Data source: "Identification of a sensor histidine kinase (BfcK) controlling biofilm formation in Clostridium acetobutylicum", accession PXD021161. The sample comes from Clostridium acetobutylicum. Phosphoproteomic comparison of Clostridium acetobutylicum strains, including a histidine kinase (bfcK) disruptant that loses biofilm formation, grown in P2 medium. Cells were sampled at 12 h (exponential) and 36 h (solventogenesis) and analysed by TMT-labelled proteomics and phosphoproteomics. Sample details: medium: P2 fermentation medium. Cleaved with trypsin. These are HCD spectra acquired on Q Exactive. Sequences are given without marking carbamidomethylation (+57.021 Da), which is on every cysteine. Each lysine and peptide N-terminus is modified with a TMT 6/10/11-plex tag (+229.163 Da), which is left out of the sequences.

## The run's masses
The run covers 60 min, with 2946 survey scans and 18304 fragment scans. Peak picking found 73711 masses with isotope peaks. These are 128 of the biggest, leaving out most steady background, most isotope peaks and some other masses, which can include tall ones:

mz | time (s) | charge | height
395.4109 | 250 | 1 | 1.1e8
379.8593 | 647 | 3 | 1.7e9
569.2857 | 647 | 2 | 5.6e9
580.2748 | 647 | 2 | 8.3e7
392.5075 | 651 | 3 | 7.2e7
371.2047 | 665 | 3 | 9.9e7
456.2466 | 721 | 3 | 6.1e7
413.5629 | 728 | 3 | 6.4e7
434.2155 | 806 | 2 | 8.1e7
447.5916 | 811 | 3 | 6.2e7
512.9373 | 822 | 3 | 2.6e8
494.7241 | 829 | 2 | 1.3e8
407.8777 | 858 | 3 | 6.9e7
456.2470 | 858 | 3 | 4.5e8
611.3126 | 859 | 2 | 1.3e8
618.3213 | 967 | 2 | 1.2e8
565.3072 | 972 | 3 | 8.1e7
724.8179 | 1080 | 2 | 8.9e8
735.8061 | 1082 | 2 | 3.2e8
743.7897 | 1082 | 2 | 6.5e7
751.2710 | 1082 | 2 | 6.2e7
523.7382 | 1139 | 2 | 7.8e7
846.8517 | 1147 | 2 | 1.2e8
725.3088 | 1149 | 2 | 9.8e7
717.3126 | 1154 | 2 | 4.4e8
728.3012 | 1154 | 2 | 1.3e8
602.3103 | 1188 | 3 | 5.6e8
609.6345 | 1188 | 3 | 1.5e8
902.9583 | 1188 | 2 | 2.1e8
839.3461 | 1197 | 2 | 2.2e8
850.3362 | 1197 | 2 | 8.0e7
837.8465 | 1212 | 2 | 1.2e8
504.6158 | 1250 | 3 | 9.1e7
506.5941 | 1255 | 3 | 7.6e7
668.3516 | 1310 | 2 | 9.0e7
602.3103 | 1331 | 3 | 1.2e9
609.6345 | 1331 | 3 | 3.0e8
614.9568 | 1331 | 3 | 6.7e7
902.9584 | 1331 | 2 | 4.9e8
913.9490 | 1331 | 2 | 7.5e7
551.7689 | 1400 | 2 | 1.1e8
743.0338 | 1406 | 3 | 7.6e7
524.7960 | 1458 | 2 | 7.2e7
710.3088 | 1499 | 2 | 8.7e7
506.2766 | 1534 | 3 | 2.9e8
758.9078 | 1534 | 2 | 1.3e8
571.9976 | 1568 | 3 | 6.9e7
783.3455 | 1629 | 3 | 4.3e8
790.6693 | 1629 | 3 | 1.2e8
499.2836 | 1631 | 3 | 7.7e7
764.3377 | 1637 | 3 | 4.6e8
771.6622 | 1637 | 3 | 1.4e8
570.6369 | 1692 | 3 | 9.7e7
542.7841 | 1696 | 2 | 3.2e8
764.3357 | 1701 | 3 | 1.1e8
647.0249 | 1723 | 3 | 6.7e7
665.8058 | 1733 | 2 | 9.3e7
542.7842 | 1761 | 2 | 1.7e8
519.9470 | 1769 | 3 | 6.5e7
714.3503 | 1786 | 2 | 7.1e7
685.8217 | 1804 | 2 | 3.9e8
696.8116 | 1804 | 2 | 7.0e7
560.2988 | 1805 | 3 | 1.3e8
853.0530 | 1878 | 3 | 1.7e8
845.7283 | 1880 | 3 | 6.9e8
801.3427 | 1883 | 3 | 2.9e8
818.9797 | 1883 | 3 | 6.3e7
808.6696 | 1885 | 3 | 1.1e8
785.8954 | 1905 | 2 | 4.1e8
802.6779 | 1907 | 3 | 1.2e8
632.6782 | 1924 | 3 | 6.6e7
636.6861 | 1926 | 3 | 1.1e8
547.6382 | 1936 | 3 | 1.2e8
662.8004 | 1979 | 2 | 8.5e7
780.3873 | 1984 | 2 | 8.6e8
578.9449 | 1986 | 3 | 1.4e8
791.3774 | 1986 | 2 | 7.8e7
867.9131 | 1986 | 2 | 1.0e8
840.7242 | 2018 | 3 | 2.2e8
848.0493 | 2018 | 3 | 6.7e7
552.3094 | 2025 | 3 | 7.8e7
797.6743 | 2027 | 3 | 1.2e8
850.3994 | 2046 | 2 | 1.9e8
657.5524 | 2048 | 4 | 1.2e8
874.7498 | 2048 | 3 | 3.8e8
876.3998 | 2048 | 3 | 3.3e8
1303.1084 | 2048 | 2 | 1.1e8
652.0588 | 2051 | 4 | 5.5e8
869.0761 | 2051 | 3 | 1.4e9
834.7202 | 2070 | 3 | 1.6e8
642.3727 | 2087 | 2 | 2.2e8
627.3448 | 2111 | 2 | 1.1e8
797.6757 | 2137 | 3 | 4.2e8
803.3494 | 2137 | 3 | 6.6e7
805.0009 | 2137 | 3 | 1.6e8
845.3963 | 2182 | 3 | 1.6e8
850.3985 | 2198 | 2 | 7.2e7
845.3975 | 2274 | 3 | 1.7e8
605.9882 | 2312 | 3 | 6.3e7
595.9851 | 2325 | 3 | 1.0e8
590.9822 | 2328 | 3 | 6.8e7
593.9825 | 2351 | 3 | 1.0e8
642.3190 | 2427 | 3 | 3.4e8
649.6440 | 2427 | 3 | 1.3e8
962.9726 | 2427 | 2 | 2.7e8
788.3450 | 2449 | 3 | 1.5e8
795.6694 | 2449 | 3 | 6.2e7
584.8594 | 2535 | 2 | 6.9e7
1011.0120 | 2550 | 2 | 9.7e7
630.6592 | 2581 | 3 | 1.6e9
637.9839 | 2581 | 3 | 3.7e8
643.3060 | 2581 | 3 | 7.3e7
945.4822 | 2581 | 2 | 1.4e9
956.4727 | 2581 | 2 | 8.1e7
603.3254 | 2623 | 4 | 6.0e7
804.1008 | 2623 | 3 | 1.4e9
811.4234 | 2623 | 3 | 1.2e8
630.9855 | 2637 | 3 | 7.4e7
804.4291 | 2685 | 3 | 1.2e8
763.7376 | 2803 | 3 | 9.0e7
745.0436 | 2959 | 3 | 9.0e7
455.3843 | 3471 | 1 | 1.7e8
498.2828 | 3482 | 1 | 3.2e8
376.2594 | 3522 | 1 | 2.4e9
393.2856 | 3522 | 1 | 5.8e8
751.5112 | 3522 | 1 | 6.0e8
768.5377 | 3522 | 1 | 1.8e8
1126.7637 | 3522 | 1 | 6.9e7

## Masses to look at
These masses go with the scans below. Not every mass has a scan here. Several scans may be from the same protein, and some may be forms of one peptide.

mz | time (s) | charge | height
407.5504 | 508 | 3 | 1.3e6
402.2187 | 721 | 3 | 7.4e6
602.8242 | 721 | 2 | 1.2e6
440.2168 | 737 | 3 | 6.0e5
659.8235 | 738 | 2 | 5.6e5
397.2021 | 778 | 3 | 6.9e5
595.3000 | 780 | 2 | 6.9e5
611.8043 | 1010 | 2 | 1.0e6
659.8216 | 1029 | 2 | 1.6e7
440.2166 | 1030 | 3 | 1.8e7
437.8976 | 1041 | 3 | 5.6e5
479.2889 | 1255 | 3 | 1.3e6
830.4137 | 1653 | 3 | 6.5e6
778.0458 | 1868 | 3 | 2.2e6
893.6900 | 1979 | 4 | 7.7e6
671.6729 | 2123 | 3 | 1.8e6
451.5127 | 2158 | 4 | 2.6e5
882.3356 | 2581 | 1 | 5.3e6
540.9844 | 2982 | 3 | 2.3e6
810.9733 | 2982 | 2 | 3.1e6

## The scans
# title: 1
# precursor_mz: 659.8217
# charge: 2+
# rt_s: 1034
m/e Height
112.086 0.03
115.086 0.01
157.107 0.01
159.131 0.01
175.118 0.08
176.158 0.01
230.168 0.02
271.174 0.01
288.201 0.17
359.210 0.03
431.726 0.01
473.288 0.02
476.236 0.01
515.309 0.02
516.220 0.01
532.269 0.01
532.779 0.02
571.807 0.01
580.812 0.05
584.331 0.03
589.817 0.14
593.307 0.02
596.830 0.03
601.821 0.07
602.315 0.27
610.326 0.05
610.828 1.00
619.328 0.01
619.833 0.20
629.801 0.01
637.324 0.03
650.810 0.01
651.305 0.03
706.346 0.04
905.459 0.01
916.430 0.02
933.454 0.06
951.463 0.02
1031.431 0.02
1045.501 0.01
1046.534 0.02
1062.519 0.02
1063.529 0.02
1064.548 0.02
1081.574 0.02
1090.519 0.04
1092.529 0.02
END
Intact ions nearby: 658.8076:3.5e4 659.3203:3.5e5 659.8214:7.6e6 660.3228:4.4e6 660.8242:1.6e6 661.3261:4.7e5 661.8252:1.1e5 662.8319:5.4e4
Proposed peptides:
#1 ERS[+79.9663]YGELR (confidence 99%)
From: 18 kDa heat shock protein (hsp18, Q03928)
Matched peaks:
ion	m/z
y1	175.118
y2	288.201
y5	637.324
b1	359.210
b2	515.309
b6	1031.431
b6^2+	516.220
y1-H2O	157.107
y2-NH3	271.174
y6-H3PO4	706.346
y7-H3PO4^2+	431.726
b3-H3PO4	584.331
b6-H3PO4	933.454
b7-H3PO4	1046.534
parent-H3PO4^2+	610.828
parent-H2O^2+	650.810
parent-NH3^2+	651.305
immonium R-NH3	112.086
cleaved tag	230.168

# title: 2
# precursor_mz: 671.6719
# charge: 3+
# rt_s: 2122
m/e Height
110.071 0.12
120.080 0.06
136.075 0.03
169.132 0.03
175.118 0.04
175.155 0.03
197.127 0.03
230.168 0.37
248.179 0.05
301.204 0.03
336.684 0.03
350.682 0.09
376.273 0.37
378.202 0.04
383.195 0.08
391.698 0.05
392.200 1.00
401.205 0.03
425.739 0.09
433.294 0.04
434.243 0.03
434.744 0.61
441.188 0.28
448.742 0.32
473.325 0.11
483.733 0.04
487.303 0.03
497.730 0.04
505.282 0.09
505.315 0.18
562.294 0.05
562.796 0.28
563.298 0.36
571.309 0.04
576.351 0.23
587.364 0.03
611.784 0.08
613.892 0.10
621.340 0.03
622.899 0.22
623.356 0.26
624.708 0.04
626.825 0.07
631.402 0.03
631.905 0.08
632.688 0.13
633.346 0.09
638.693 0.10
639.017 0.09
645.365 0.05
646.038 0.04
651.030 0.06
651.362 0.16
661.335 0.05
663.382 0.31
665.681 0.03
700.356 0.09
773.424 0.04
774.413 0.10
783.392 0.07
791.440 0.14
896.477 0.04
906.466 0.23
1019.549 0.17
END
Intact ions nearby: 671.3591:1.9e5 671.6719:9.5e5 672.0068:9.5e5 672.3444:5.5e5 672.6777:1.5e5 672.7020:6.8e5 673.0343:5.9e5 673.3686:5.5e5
Proposed peptides:
#1 AFDHT[+79.9663]ILDQSAEK (confidence 99%)
From: Small ribosomal subunit protein uS10 (rpsJ, Q97EH7)
Matched peaks:
ion	m/z
y1	376.273
y2	505.315
y3	576.351
y4	663.382
y5	791.440
y6	906.466
y7	1019.549
b1	301.204
b3	563.298
b4	700.356
b4^2+	350.682
b5^2+	441.188
b6^2+	497.730
b8^2+	611.784
y2-H2O	487.303
y5-H2O	773.424
y5-NH3	774.413
b5-H3PO4	783.392
b5-H3PO4^2+	392.200
b6-H3PO4	896.477
b6-H3PO4^2+	448.742
b7-H3PO4^2+	505.282
b8-H3PO4^2+	562.796
b9-H3PO4^2+	626.825
parent-H3PO4^3+	639.017
immonium H	110.071
immonium F	120.080
cleaved tag	230.168

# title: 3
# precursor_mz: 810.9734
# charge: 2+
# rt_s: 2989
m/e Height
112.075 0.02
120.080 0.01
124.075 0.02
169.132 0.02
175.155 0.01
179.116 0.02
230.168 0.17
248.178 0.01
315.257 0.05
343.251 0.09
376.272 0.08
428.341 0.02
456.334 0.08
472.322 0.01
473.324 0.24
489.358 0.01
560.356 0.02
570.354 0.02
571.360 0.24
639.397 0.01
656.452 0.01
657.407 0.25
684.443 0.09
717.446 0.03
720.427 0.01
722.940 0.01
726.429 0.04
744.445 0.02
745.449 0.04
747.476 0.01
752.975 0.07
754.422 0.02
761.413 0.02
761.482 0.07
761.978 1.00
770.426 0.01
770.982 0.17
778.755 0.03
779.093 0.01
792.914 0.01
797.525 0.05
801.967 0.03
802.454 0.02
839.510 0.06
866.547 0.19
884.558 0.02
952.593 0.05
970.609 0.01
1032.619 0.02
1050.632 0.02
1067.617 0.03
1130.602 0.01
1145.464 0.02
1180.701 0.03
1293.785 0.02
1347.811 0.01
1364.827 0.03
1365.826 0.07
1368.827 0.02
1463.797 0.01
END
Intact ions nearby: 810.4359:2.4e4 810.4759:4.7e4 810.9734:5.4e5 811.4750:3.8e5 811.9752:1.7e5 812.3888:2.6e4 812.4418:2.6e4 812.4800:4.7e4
Proposed peptides:
#1 LIDIIS[+79.9663]PSPK (confidence 99%)
From: Small ribosomal subunit protein uS10 (rpsJ, Q97EH7)
Matched peaks:
ion	m/z
y1	376.272
y2	473.324
y3	560.356
y4	657.407
b1	343.251
b2	456.334
b3	571.360
b4	684.443
b5	797.525
y4-H2O	639.397
y5-H3PO4	726.429
y6-H3PO4	839.510
y7-H3PO4	952.593
y8-H3PO4	1067.617
y9-H3PO4	1180.701
b6-H3PO4	866.547
b8-H3PO4	1050.632
b8-H2O	1130.602
a1	315.257
a2	428.341
a4	656.452
parent-H3PO4^2+	761.978
parent-H2O^2+	801.967
parent-NH3^2+	802.454
cleaved tag	230.168

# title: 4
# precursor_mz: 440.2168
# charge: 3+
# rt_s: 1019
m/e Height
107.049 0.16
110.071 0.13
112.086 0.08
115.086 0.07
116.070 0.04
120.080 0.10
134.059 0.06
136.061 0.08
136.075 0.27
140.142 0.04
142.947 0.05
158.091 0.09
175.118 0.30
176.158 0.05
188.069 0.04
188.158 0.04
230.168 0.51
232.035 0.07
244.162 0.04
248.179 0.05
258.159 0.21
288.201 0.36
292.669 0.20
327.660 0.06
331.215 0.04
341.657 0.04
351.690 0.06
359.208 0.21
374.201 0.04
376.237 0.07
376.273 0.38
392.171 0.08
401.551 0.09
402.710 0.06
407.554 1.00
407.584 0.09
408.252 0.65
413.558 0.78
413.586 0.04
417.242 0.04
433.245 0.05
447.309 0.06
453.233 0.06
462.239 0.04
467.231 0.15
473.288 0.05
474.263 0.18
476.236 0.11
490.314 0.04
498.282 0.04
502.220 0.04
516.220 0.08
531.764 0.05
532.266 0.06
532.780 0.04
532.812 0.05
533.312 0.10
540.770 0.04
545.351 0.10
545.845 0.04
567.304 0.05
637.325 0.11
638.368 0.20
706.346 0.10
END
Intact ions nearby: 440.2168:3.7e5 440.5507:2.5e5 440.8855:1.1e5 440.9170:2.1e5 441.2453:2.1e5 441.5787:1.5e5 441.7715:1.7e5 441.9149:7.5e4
The same neutral mass as scan 1, in a different charge state and at about the same time. Recurring here: that scan's b1, b6^2+, y1, y2 and y5.
Proposed peptides:
#1 ERS[+79.9663]YGELR (confidence 99%)
From: 18 kDa heat shock protein (hsp18, Q03928)
Matched peaks:
ion	m/z
y1	175.118
y2	288.201
y3	417.242
y4	474.263
y5	637.325
b1	359.208
b2^2+	258.159
b3^2+	341.657
b6^2+	516.220
y1-NH3	158.091
y6-H3PO4	706.346
b2-NH3	498.282
b3-H3PO4^2+	292.669
b4-H3PO4^2+	374.201
b5-H3PO4^2+	402.710
b6-H3PO4^2+	467.231
a1	331.215
parent-H3PO4^3+	407.554
immonium R-NH3	112.086
immonium Y	136.075
cleaved tag	230.168

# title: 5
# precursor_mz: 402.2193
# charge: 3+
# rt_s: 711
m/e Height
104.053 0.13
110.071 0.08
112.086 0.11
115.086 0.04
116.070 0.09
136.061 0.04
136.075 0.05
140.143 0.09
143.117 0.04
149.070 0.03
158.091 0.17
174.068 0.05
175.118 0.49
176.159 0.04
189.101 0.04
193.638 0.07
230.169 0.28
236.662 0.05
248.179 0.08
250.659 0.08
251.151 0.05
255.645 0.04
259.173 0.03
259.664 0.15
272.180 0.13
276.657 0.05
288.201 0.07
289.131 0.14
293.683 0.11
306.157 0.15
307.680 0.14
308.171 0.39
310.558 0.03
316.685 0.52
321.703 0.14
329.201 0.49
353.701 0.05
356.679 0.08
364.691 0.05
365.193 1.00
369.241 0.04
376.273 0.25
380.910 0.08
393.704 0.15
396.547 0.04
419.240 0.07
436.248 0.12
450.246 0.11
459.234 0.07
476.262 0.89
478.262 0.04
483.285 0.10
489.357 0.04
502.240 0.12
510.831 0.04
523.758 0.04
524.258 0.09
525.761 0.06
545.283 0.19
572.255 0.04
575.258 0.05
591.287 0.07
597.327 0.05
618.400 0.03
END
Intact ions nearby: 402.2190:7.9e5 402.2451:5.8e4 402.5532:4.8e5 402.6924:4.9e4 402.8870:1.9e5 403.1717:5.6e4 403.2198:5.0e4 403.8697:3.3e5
Proposed peptides:
#1 RNNN[+0.9840]GLMR (confidence 99%)
From: 18 kDa heat shock protein (hsp18, Q03928)
Matched peaks:
ion	m/z
y1	175.118
y2	306.157
y3	419.240
y4	476.262
y5	591.287
b1^2+	193.638
b2^2+	250.659
b3^2+	307.680
b4^2+	365.193
b5^2+	393.704
b6^2+	450.246
y1-NH3	158.091
y2-NH3	289.131
y4-NH3	459.234
b2-NH3	483.285
b3-NH3	597.327
b4-NH3^2+	356.679
immonium M	104.053
immonium R-NH3	112.086
cleaved tag	230.169

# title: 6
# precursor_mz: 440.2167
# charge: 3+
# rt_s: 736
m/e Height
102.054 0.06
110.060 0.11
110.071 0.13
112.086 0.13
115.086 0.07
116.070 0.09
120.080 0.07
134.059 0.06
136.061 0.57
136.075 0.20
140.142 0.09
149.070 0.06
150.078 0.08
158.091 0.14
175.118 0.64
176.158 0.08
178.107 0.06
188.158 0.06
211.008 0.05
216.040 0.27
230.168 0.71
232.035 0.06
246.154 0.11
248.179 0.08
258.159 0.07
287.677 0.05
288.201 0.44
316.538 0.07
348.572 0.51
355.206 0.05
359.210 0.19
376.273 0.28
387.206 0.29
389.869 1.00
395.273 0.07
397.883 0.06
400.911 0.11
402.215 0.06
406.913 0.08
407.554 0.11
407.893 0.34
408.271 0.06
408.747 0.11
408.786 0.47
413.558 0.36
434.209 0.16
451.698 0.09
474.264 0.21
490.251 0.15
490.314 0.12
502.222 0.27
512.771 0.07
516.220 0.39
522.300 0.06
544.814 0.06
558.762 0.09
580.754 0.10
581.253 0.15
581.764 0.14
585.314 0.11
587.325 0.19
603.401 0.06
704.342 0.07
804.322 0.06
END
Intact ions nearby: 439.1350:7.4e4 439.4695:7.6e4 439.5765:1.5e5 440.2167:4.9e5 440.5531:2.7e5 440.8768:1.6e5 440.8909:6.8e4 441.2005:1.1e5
The same precursor as scan 4, but 5 min earlier. A modification may sit on another residue here, which would move the fragments between the two sites. Recurring here: that scan's b1, b2^2+, b6^2+, y1, y2 and y4.
Proposed peptides:
#1 ERSY[+79.9663]GELR (confidence 98%)
From: 18 kDa heat shock protein (hsp18, Q03928)
Matched peaks:
ion	m/z
y1	175.118
y2	288.201
y4	474.264
y6	804.322
b1	359.210
b2^2+	258.159
b5^2+	451.698
b6^2+	516.220
y1-NH3	158.091
b3-NH3	585.314
parent-H3PO4^3+	407.554
parent-H2O^3+	434.209
immonium E	102.054
immonium R-NH3	112.086
immonium Y	136.075
immonium Y(ph)	216.040
cleaved tag	230.168

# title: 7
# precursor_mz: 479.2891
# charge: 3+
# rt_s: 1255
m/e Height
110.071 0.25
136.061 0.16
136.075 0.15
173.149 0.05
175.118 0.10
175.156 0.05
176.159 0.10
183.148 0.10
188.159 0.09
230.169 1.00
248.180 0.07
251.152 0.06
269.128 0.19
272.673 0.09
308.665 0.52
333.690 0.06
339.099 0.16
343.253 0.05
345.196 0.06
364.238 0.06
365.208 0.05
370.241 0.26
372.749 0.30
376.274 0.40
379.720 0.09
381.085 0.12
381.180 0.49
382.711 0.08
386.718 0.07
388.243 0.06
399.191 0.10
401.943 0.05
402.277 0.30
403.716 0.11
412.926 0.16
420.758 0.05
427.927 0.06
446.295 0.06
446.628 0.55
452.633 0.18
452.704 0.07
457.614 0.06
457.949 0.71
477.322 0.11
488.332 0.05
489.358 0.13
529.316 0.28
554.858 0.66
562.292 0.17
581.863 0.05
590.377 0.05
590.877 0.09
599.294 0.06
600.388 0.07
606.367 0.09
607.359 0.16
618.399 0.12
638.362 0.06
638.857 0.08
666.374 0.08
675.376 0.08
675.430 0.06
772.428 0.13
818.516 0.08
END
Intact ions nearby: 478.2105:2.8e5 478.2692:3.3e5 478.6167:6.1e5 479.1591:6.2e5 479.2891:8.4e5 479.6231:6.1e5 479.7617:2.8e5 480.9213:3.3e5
Proposed peptides:
#1 RDDIVETK selected as M+2 (confidence 70%)
From: 18 kDa heat shock protein (hsp18, Q03928), if the peptide is right
Matched peaks:
ion	m/z
y1	376.274
y2	477.322
y3	606.367
y5	818.516
b2^2+	251.152
b3^2+	308.665
b4^2+	365.208
b3-NH3	599.294
cleaved tag	230.169

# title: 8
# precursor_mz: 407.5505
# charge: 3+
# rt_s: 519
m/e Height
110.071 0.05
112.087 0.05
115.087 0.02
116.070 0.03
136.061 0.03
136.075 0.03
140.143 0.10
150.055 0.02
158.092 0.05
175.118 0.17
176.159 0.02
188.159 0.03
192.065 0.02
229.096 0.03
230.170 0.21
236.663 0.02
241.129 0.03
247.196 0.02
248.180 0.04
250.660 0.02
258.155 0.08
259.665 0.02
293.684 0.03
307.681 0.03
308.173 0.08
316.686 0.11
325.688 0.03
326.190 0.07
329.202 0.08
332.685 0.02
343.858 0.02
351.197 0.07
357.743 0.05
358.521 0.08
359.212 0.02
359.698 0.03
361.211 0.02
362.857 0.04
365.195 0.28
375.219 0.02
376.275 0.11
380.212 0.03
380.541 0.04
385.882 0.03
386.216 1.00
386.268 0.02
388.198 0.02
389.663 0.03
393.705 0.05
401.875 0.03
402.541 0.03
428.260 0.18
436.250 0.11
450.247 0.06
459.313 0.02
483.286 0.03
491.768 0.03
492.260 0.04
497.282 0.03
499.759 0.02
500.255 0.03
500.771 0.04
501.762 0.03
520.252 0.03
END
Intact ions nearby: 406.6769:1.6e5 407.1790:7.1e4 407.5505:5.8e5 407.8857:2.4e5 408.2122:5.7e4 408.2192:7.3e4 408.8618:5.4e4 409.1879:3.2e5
Relative to scan 5, this peptide measures about 15.99 Da heavier. Shared peaks include that scan's b2^2+, b3^2+, b4^2+, b5^2+, b6^2+ and y1. Shifted by that mass: that scan's y4 to 492.260.
Proposed peptides:
#1 RNNN[+0.9840]GLM[+15.9949]R (confidence 90%)
#2 RNN[+0.9840]NGLM[+15.9949]R (confidence 10%)
From: 18 kDa heat shock protein (hsp18, Q03928)
Matched peaks under the best match:
ion	m/z
y1	175.118
y4	492.260
b1	386.268
b2^2+	250.660
b3^2+	307.681
b4^2+	365.195
b5^2+	393.705
b6^2+	450.247
y1-NH3	158.092
y2-CH4SO	258.155
y4-CH4SO	428.260
b2-NH3	483.286
parent-CH4SO^3+	386.216
parent-NH3^3+	401.875
immonium R-NH3	112.087
cleaved tag	230.170

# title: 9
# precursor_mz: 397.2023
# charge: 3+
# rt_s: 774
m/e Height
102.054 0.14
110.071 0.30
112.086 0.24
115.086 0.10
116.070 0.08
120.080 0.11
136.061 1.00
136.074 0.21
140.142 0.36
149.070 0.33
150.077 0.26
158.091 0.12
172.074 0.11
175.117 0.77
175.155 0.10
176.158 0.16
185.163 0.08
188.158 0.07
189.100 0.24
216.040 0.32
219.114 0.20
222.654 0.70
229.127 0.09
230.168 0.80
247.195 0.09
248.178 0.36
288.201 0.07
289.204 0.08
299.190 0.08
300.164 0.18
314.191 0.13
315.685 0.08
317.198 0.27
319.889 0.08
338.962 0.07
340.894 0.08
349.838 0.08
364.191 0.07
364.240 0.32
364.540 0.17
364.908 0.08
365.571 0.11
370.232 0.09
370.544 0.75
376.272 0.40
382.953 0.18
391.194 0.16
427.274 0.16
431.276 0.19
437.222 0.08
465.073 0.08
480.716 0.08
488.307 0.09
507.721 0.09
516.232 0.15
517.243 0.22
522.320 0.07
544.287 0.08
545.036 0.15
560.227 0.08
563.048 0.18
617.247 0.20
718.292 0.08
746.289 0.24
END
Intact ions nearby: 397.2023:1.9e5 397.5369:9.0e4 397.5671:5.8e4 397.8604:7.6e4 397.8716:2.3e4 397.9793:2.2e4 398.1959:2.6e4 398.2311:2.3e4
Proposed peptides:
#1 SY[+79.9663]GELRR (confidence 95%)
From: 18 kDa heat shock protein (hsp18, Q03928)
Matched peaks:
ion	m/z
y1	175.117
y3^2+	222.654
y5^2+	315.685
b1	317.198
b2	560.227
b3	617.247
b4	746.289
y1-NH3	158.091
y2-NH3	314.191
y3-NH3	427.274
a1	289.204
a4	718.292
parent-H3PO4^3+	364.540
parent-H2O^3+	391.194
immonium E	102.054
immonium R-NH3	112.086
immonium Y	136.074
immonium Y(ph)	216.040
cleaved tag	230.168

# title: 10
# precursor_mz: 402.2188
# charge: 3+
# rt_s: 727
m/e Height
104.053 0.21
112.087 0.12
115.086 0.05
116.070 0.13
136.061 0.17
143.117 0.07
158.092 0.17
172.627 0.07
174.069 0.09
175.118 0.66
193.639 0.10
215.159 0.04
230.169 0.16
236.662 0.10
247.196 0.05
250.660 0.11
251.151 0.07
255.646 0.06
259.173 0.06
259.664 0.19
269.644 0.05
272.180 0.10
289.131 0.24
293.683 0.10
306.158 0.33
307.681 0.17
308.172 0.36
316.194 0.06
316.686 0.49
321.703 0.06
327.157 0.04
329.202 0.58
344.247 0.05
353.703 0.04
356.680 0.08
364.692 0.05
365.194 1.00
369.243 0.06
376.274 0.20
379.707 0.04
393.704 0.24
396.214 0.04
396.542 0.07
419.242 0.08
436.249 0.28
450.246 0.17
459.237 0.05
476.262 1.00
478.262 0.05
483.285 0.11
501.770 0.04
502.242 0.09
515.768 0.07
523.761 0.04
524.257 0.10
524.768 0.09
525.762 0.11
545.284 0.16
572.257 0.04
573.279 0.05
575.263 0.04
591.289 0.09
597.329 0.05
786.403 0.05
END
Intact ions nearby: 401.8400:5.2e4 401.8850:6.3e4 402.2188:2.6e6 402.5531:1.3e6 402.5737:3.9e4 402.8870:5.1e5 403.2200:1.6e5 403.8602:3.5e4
Same precursor as scan 5 and at about the same time. The peaks in common include scan 5's b4^2+, b5^2+, b6^2+, y1, y2, y3, y4 and y5.
Proposed peptides:
#1 RNNN[+0.9840]GLMR (confidence 99%)
From: 18 kDa heat shock protein (hsp18, Q03928)
Matched peaks:
ion	m/z
y1	175.118
y2	306.158
y3	419.242
y4	476.262
y5	591.289
b1^2+	193.639
b2^2+	250.660
b3^2+	307.681
b4^2+	365.194
b5	786.403
b5^2+	393.704
b6^2+	450.246
b7^2+	515.768
y1-NH3	158.092
y2-NH3	289.131
y4-NH3	459.237
b2-NH3	483.285
b3-NH3	597.329
b4-NH3^2+	356.680
parent-H2O^3+	396.214
parent-NH3^3+	396.542
immonium M	104.053
immonium R-NH3	112.087
cleaved tag	230.169

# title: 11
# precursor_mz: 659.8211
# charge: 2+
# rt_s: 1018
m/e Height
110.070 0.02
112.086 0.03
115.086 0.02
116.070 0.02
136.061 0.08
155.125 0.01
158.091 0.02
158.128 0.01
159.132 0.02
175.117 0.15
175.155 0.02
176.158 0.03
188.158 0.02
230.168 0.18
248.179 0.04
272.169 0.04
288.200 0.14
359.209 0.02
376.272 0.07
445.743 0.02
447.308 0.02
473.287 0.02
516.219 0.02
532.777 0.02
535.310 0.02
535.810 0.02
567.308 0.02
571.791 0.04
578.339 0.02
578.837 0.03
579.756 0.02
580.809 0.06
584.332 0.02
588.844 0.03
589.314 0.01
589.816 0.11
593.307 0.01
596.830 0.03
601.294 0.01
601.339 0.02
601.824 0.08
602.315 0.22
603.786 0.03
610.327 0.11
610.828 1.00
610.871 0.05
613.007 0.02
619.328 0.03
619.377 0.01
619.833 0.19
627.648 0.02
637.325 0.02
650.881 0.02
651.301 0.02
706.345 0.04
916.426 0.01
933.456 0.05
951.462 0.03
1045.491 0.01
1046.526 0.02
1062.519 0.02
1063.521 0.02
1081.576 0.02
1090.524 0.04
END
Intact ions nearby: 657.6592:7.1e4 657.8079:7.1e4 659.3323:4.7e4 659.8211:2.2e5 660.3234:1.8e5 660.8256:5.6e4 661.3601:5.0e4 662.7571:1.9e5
The same neutral mass as scan 6, in a different charge state, but 5 min later. A modification may sit on another residue here, which would move the fragments between the two sites. The peaks in common include scan 6's b1, b6^2+, y1 and y2.
Proposed peptides:
#1 ERS[+79.9663]YGELR (confidence 99%)
From: 18 kDa heat shock protein (hsp18, Q03928)
Matched peaks:
ion	m/z
y1	175.117
y2	288.200
y5	637.325
b1	359.209
b6^2+	516.219
y1-NH3	158.091
y6-H3PO4	706.345
b3-H3PO4	584.332
b6-H3PO4	933.456
parent-H3PO4^2+	610.828
parent-NH3^2+	651.301
immonium R-NH3	112.086
cleaved tag	230.168

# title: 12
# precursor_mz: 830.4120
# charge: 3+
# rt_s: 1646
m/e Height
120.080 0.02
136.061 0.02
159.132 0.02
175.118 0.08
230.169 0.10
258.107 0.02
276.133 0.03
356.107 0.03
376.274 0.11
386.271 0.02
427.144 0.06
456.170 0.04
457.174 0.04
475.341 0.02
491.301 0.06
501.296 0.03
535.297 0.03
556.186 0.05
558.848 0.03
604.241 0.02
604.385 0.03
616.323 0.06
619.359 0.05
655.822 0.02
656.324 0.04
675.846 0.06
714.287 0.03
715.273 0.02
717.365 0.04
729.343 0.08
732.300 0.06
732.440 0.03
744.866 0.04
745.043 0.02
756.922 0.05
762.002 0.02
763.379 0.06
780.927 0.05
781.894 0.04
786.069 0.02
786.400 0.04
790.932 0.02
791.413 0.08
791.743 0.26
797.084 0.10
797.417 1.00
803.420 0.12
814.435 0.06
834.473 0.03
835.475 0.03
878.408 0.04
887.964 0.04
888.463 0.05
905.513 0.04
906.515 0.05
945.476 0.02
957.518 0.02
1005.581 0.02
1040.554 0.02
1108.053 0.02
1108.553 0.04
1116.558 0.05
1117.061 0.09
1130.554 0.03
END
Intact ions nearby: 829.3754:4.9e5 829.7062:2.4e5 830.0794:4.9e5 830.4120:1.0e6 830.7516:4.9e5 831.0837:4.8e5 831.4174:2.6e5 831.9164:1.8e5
Proposed peptides:
#1 RDDIVET[+79.9663]KDDNNNFVR selected as M+1 (confidence 99%)
From: 18 kDa heat shock protein (hsp18, Q03928)
Matched peaks:
ion	m/z
y1	175.118
y4	535.297
y6	763.379
y7	878.408
y9^2+	675.846
b1	386.271
b2	501.296
b3	616.323
b6	957.518
y10-H3PO4^2+	717.365
y11-H3PO4^2+	781.894
y13-H3PO4^2+	887.964
y14-H3PO4^2+	945.476
b7-H3PO4	1040.554
b9-H3PO4^2+	756.922
b10-H3PO4^2+	814.435
parent-H3PO4^3+	797.417
immonium F	120.080
cleaved tag	230.169
y13-H3PO4^2+ 13C	888.463

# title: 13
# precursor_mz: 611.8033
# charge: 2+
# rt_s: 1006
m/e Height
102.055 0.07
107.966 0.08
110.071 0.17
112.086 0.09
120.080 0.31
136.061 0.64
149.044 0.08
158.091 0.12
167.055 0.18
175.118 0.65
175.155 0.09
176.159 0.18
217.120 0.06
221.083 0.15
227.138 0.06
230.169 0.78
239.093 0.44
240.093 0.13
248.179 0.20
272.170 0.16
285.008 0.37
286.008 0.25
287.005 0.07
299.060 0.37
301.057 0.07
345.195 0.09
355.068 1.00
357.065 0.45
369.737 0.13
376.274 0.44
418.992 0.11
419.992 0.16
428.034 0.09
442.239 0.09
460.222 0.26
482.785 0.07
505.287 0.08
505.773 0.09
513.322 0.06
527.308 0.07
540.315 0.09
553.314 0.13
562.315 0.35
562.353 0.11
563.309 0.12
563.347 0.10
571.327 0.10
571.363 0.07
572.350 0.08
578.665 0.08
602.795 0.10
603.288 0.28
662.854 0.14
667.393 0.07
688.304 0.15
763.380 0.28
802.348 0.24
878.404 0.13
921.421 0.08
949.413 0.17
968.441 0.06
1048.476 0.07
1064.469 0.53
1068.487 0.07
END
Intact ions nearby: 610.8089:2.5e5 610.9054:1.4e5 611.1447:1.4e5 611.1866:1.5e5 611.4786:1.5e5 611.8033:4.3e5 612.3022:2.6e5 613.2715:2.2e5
Proposed peptides:
#1 DDNNNFVR (confidence 90%)
From: 18 kDa heat shock protein (hsp18, Q03928)
Matched peaks:
ion	m/z
y1	175.118
y6	763.380
y7	878.404
b1	345.195
b2	460.222
b4	688.304
b5	802.348
b6	949.413
b7	1048.476
y1-NH3	158.091
a6	921.421
parent-H2O^2+	602.795
parent-NH3^2+	603.288
immonium R-NH3	112.086
immonium F	120.080
cleaved tag	230.169

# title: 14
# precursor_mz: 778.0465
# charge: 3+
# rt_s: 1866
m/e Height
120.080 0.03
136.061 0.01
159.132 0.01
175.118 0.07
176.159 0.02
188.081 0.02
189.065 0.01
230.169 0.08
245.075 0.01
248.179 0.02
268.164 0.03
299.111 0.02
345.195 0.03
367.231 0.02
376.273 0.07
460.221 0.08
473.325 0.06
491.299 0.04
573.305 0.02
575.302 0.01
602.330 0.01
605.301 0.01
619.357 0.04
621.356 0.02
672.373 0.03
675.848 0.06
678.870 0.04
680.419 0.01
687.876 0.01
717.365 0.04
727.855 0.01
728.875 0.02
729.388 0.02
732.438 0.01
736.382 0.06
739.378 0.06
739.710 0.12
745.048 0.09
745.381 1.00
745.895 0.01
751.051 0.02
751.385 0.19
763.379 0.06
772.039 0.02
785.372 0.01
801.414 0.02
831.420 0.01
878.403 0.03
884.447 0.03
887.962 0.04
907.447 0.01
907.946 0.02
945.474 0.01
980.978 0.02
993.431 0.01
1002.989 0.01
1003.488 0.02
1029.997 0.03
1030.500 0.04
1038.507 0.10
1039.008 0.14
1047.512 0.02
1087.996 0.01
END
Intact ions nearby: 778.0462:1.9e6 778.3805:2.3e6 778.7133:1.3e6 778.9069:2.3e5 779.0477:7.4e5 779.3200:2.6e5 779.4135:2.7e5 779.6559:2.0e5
Compared with scan 13, the neutral mass is about 1109.53 Da heavier. Recurring here: scan 13's b1, b2, y1, y6 and y7.
Proposed peptides:
#1 DDIVET[+79.9663]KDDNNNFVR (confidence 99%)
From: 18 kDa heat shock protein (hsp18, Q03928)
Matched peaks:
ion	m/z
y1	175.118
y6	763.379
y7	878.403
y8	993.431
y9^2+	675.848
b1	345.195
b2	460.221
b3	573.305
b4	672.373
b5	801.414
b8^2+	727.855
b9^2+	785.372
y10-H3PO4^2+	717.365
y12-H3PO4^2+	831.420
y13-H3PO4^2+	887.962
y14-H3PO4^2+	945.474
b6-H3PO4	884.447
b7-H3PO4^2+	621.356
b8-H3PO4^2+	678.870
b9-H3PO4^2+	736.382
b12-H3PO4^2+	907.447
b13-H3PO4^2+	980.978
parent-H3PO4^3+	745.381
parent-H2O^3+	772.039
immonium F	120.080
cleaved tag	230.169
b12-H3PO4^2+ 13C	907.946

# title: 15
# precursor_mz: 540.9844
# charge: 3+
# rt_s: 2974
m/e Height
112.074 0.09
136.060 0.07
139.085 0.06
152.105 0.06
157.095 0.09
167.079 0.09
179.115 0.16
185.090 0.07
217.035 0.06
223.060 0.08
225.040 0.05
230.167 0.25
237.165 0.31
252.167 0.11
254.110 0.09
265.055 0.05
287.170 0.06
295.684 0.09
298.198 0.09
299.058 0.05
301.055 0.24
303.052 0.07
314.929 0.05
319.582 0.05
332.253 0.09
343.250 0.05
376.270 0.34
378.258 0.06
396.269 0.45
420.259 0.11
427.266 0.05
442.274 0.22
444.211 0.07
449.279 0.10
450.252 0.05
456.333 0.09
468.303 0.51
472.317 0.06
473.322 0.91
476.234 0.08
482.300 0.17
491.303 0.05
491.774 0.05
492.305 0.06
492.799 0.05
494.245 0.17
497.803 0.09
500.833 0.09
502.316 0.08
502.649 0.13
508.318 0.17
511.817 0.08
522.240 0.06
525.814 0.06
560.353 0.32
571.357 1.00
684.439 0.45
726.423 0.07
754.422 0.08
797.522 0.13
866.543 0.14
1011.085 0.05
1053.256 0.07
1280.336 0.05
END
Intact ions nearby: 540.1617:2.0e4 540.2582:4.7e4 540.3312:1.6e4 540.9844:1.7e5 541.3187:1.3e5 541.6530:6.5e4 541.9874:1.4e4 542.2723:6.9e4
The same neutral mass as scan 3, at another charge and at about the same time. Recurring here: that scan's b1, b2, b3, b4, b5, y1, y2 and y3.
Proposed peptides:
#1 LIDIIS[+79.9663]PSPK (confidence 98%)
From: Small ribosomal subunit protein uS10 (rpsJ, Q97EH7)
Matched peaks:
ion	m/z
y1	376.270
y2	473.322
y2^2+	237.165
y3	560.353
b1	343.250
b2	456.333
b3	571.357
b4	684.439
b5	797.522
y5-H3PO4	726.423
y6-H3PO4^2+	420.259
b6-H3PO4	866.543
parent-H3PO4^3+	508.318
internal-PS-CO	157.095
internal-PS-H2O	167.079
internal-PS	185.090
internal-S[+79.9663]P	265.055
cleaved tag	230.167

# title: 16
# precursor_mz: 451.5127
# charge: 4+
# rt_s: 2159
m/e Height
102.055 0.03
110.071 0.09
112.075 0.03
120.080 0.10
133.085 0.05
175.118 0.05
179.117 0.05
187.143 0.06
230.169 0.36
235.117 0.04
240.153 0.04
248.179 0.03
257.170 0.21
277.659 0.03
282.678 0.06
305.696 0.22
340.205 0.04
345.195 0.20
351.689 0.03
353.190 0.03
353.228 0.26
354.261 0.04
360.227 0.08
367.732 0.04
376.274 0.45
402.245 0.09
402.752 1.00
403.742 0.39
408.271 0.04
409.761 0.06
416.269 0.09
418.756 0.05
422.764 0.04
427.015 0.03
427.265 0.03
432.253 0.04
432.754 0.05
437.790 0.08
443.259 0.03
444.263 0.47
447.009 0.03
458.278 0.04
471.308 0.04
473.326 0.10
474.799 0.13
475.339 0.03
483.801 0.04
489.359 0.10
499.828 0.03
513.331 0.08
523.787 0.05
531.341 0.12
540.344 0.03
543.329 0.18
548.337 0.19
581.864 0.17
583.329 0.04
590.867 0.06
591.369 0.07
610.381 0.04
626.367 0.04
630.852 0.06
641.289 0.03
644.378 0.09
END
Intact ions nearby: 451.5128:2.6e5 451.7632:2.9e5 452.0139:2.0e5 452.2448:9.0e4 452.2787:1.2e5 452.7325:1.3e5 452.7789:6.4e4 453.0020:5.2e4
Proposed peptides:
#1 DVVTILRS[+79.9663]PHK (confidence 99%)
From: Small ribosomal subunit protein uS10 (rpsJ, Q97EH7)
Matched peaks:
ion	m/z
y1	376.274
y2	513.331
y2^2+	257.170
y3	610.381
y3^2+	305.696
y6^2+	523.787
y8^2+	630.852
b1	345.195
b2	444.263
b3	543.329
b4	644.378
y4-H3PO4^2+	340.205
y6-H3PO4^2+	474.799
y7-H3PO4^2+	531.341
y8-H3PO4^2+	581.864
b4-H2O	626.367
b8-H3PO4^2+	548.337
a2	416.269
parent-H3PO4^4+	427.015
parent-H2O^4+	447.009
internal-PH	235.117
immonium H	110.071
cleaved tag	230.169
parent-H3PO4^4+ 13C	427.265

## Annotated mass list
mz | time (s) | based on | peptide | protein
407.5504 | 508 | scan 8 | RNNN[+0.9840]GLM[+15.9949]R (site uncertain) | hsp18
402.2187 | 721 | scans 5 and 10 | RNNN[+0.9840]GLMR | hsp18
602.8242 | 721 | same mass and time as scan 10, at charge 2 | RNNN[+0.9840]GLMR | hsp18
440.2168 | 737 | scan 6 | ERSY[+79.9663]GELR | hsp18
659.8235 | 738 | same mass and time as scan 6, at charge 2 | ERSY[+79.9663]GELR | hsp18
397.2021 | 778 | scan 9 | SY[+79.9663]GELRR | hsp18
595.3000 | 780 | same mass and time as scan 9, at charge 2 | SY[+79.9663]GELRR | hsp18
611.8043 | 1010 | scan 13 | DDNNNFVR | hsp18
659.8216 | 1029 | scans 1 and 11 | ERS[+79.9663]YGELR | hsp18
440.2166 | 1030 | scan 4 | ERS[+79.9663]YGELR | hsp18
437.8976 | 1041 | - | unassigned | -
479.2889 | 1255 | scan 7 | RDDIVETK selected as M+2 (uncertain) | hsp18, if the peptide is right
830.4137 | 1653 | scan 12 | RDDIVET[+79.9663]KDDNNNFVR selected as M+1 | hsp18
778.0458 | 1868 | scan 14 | DDIVET[+79.9663]KDDNNNFVR | hsp18
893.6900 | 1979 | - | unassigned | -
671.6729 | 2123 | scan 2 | AFDHT[+79.9663]ILDQSAEK | rpsJ
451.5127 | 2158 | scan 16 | DVVTILRS[+79.9663]PHK | rpsJ
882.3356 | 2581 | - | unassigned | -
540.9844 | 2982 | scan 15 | LIDIIS[+79.9663]PSPK | rpsJ
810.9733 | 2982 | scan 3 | LIDIIS[+79.9663]PSPK | rpsJ

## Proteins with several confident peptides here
- Scans 1, 4, 5, 6, 8, 9, 10, 11, 12, 13 and 14: 6 peptides of 18 kDa heat shock protein (hsp18, Q03928). These scans cover residues 9-16, 85-100 and 102-110 of its 151 residues. Scan 7 may belong here too.
- Scans 2, 3, 15 and 16: 3 peptides of Small ribosomal subunit protein uS10 (rpsJ, Q97EH7). These scans cover residues 12-24, 47-57 and 73-82 of its 102 residues.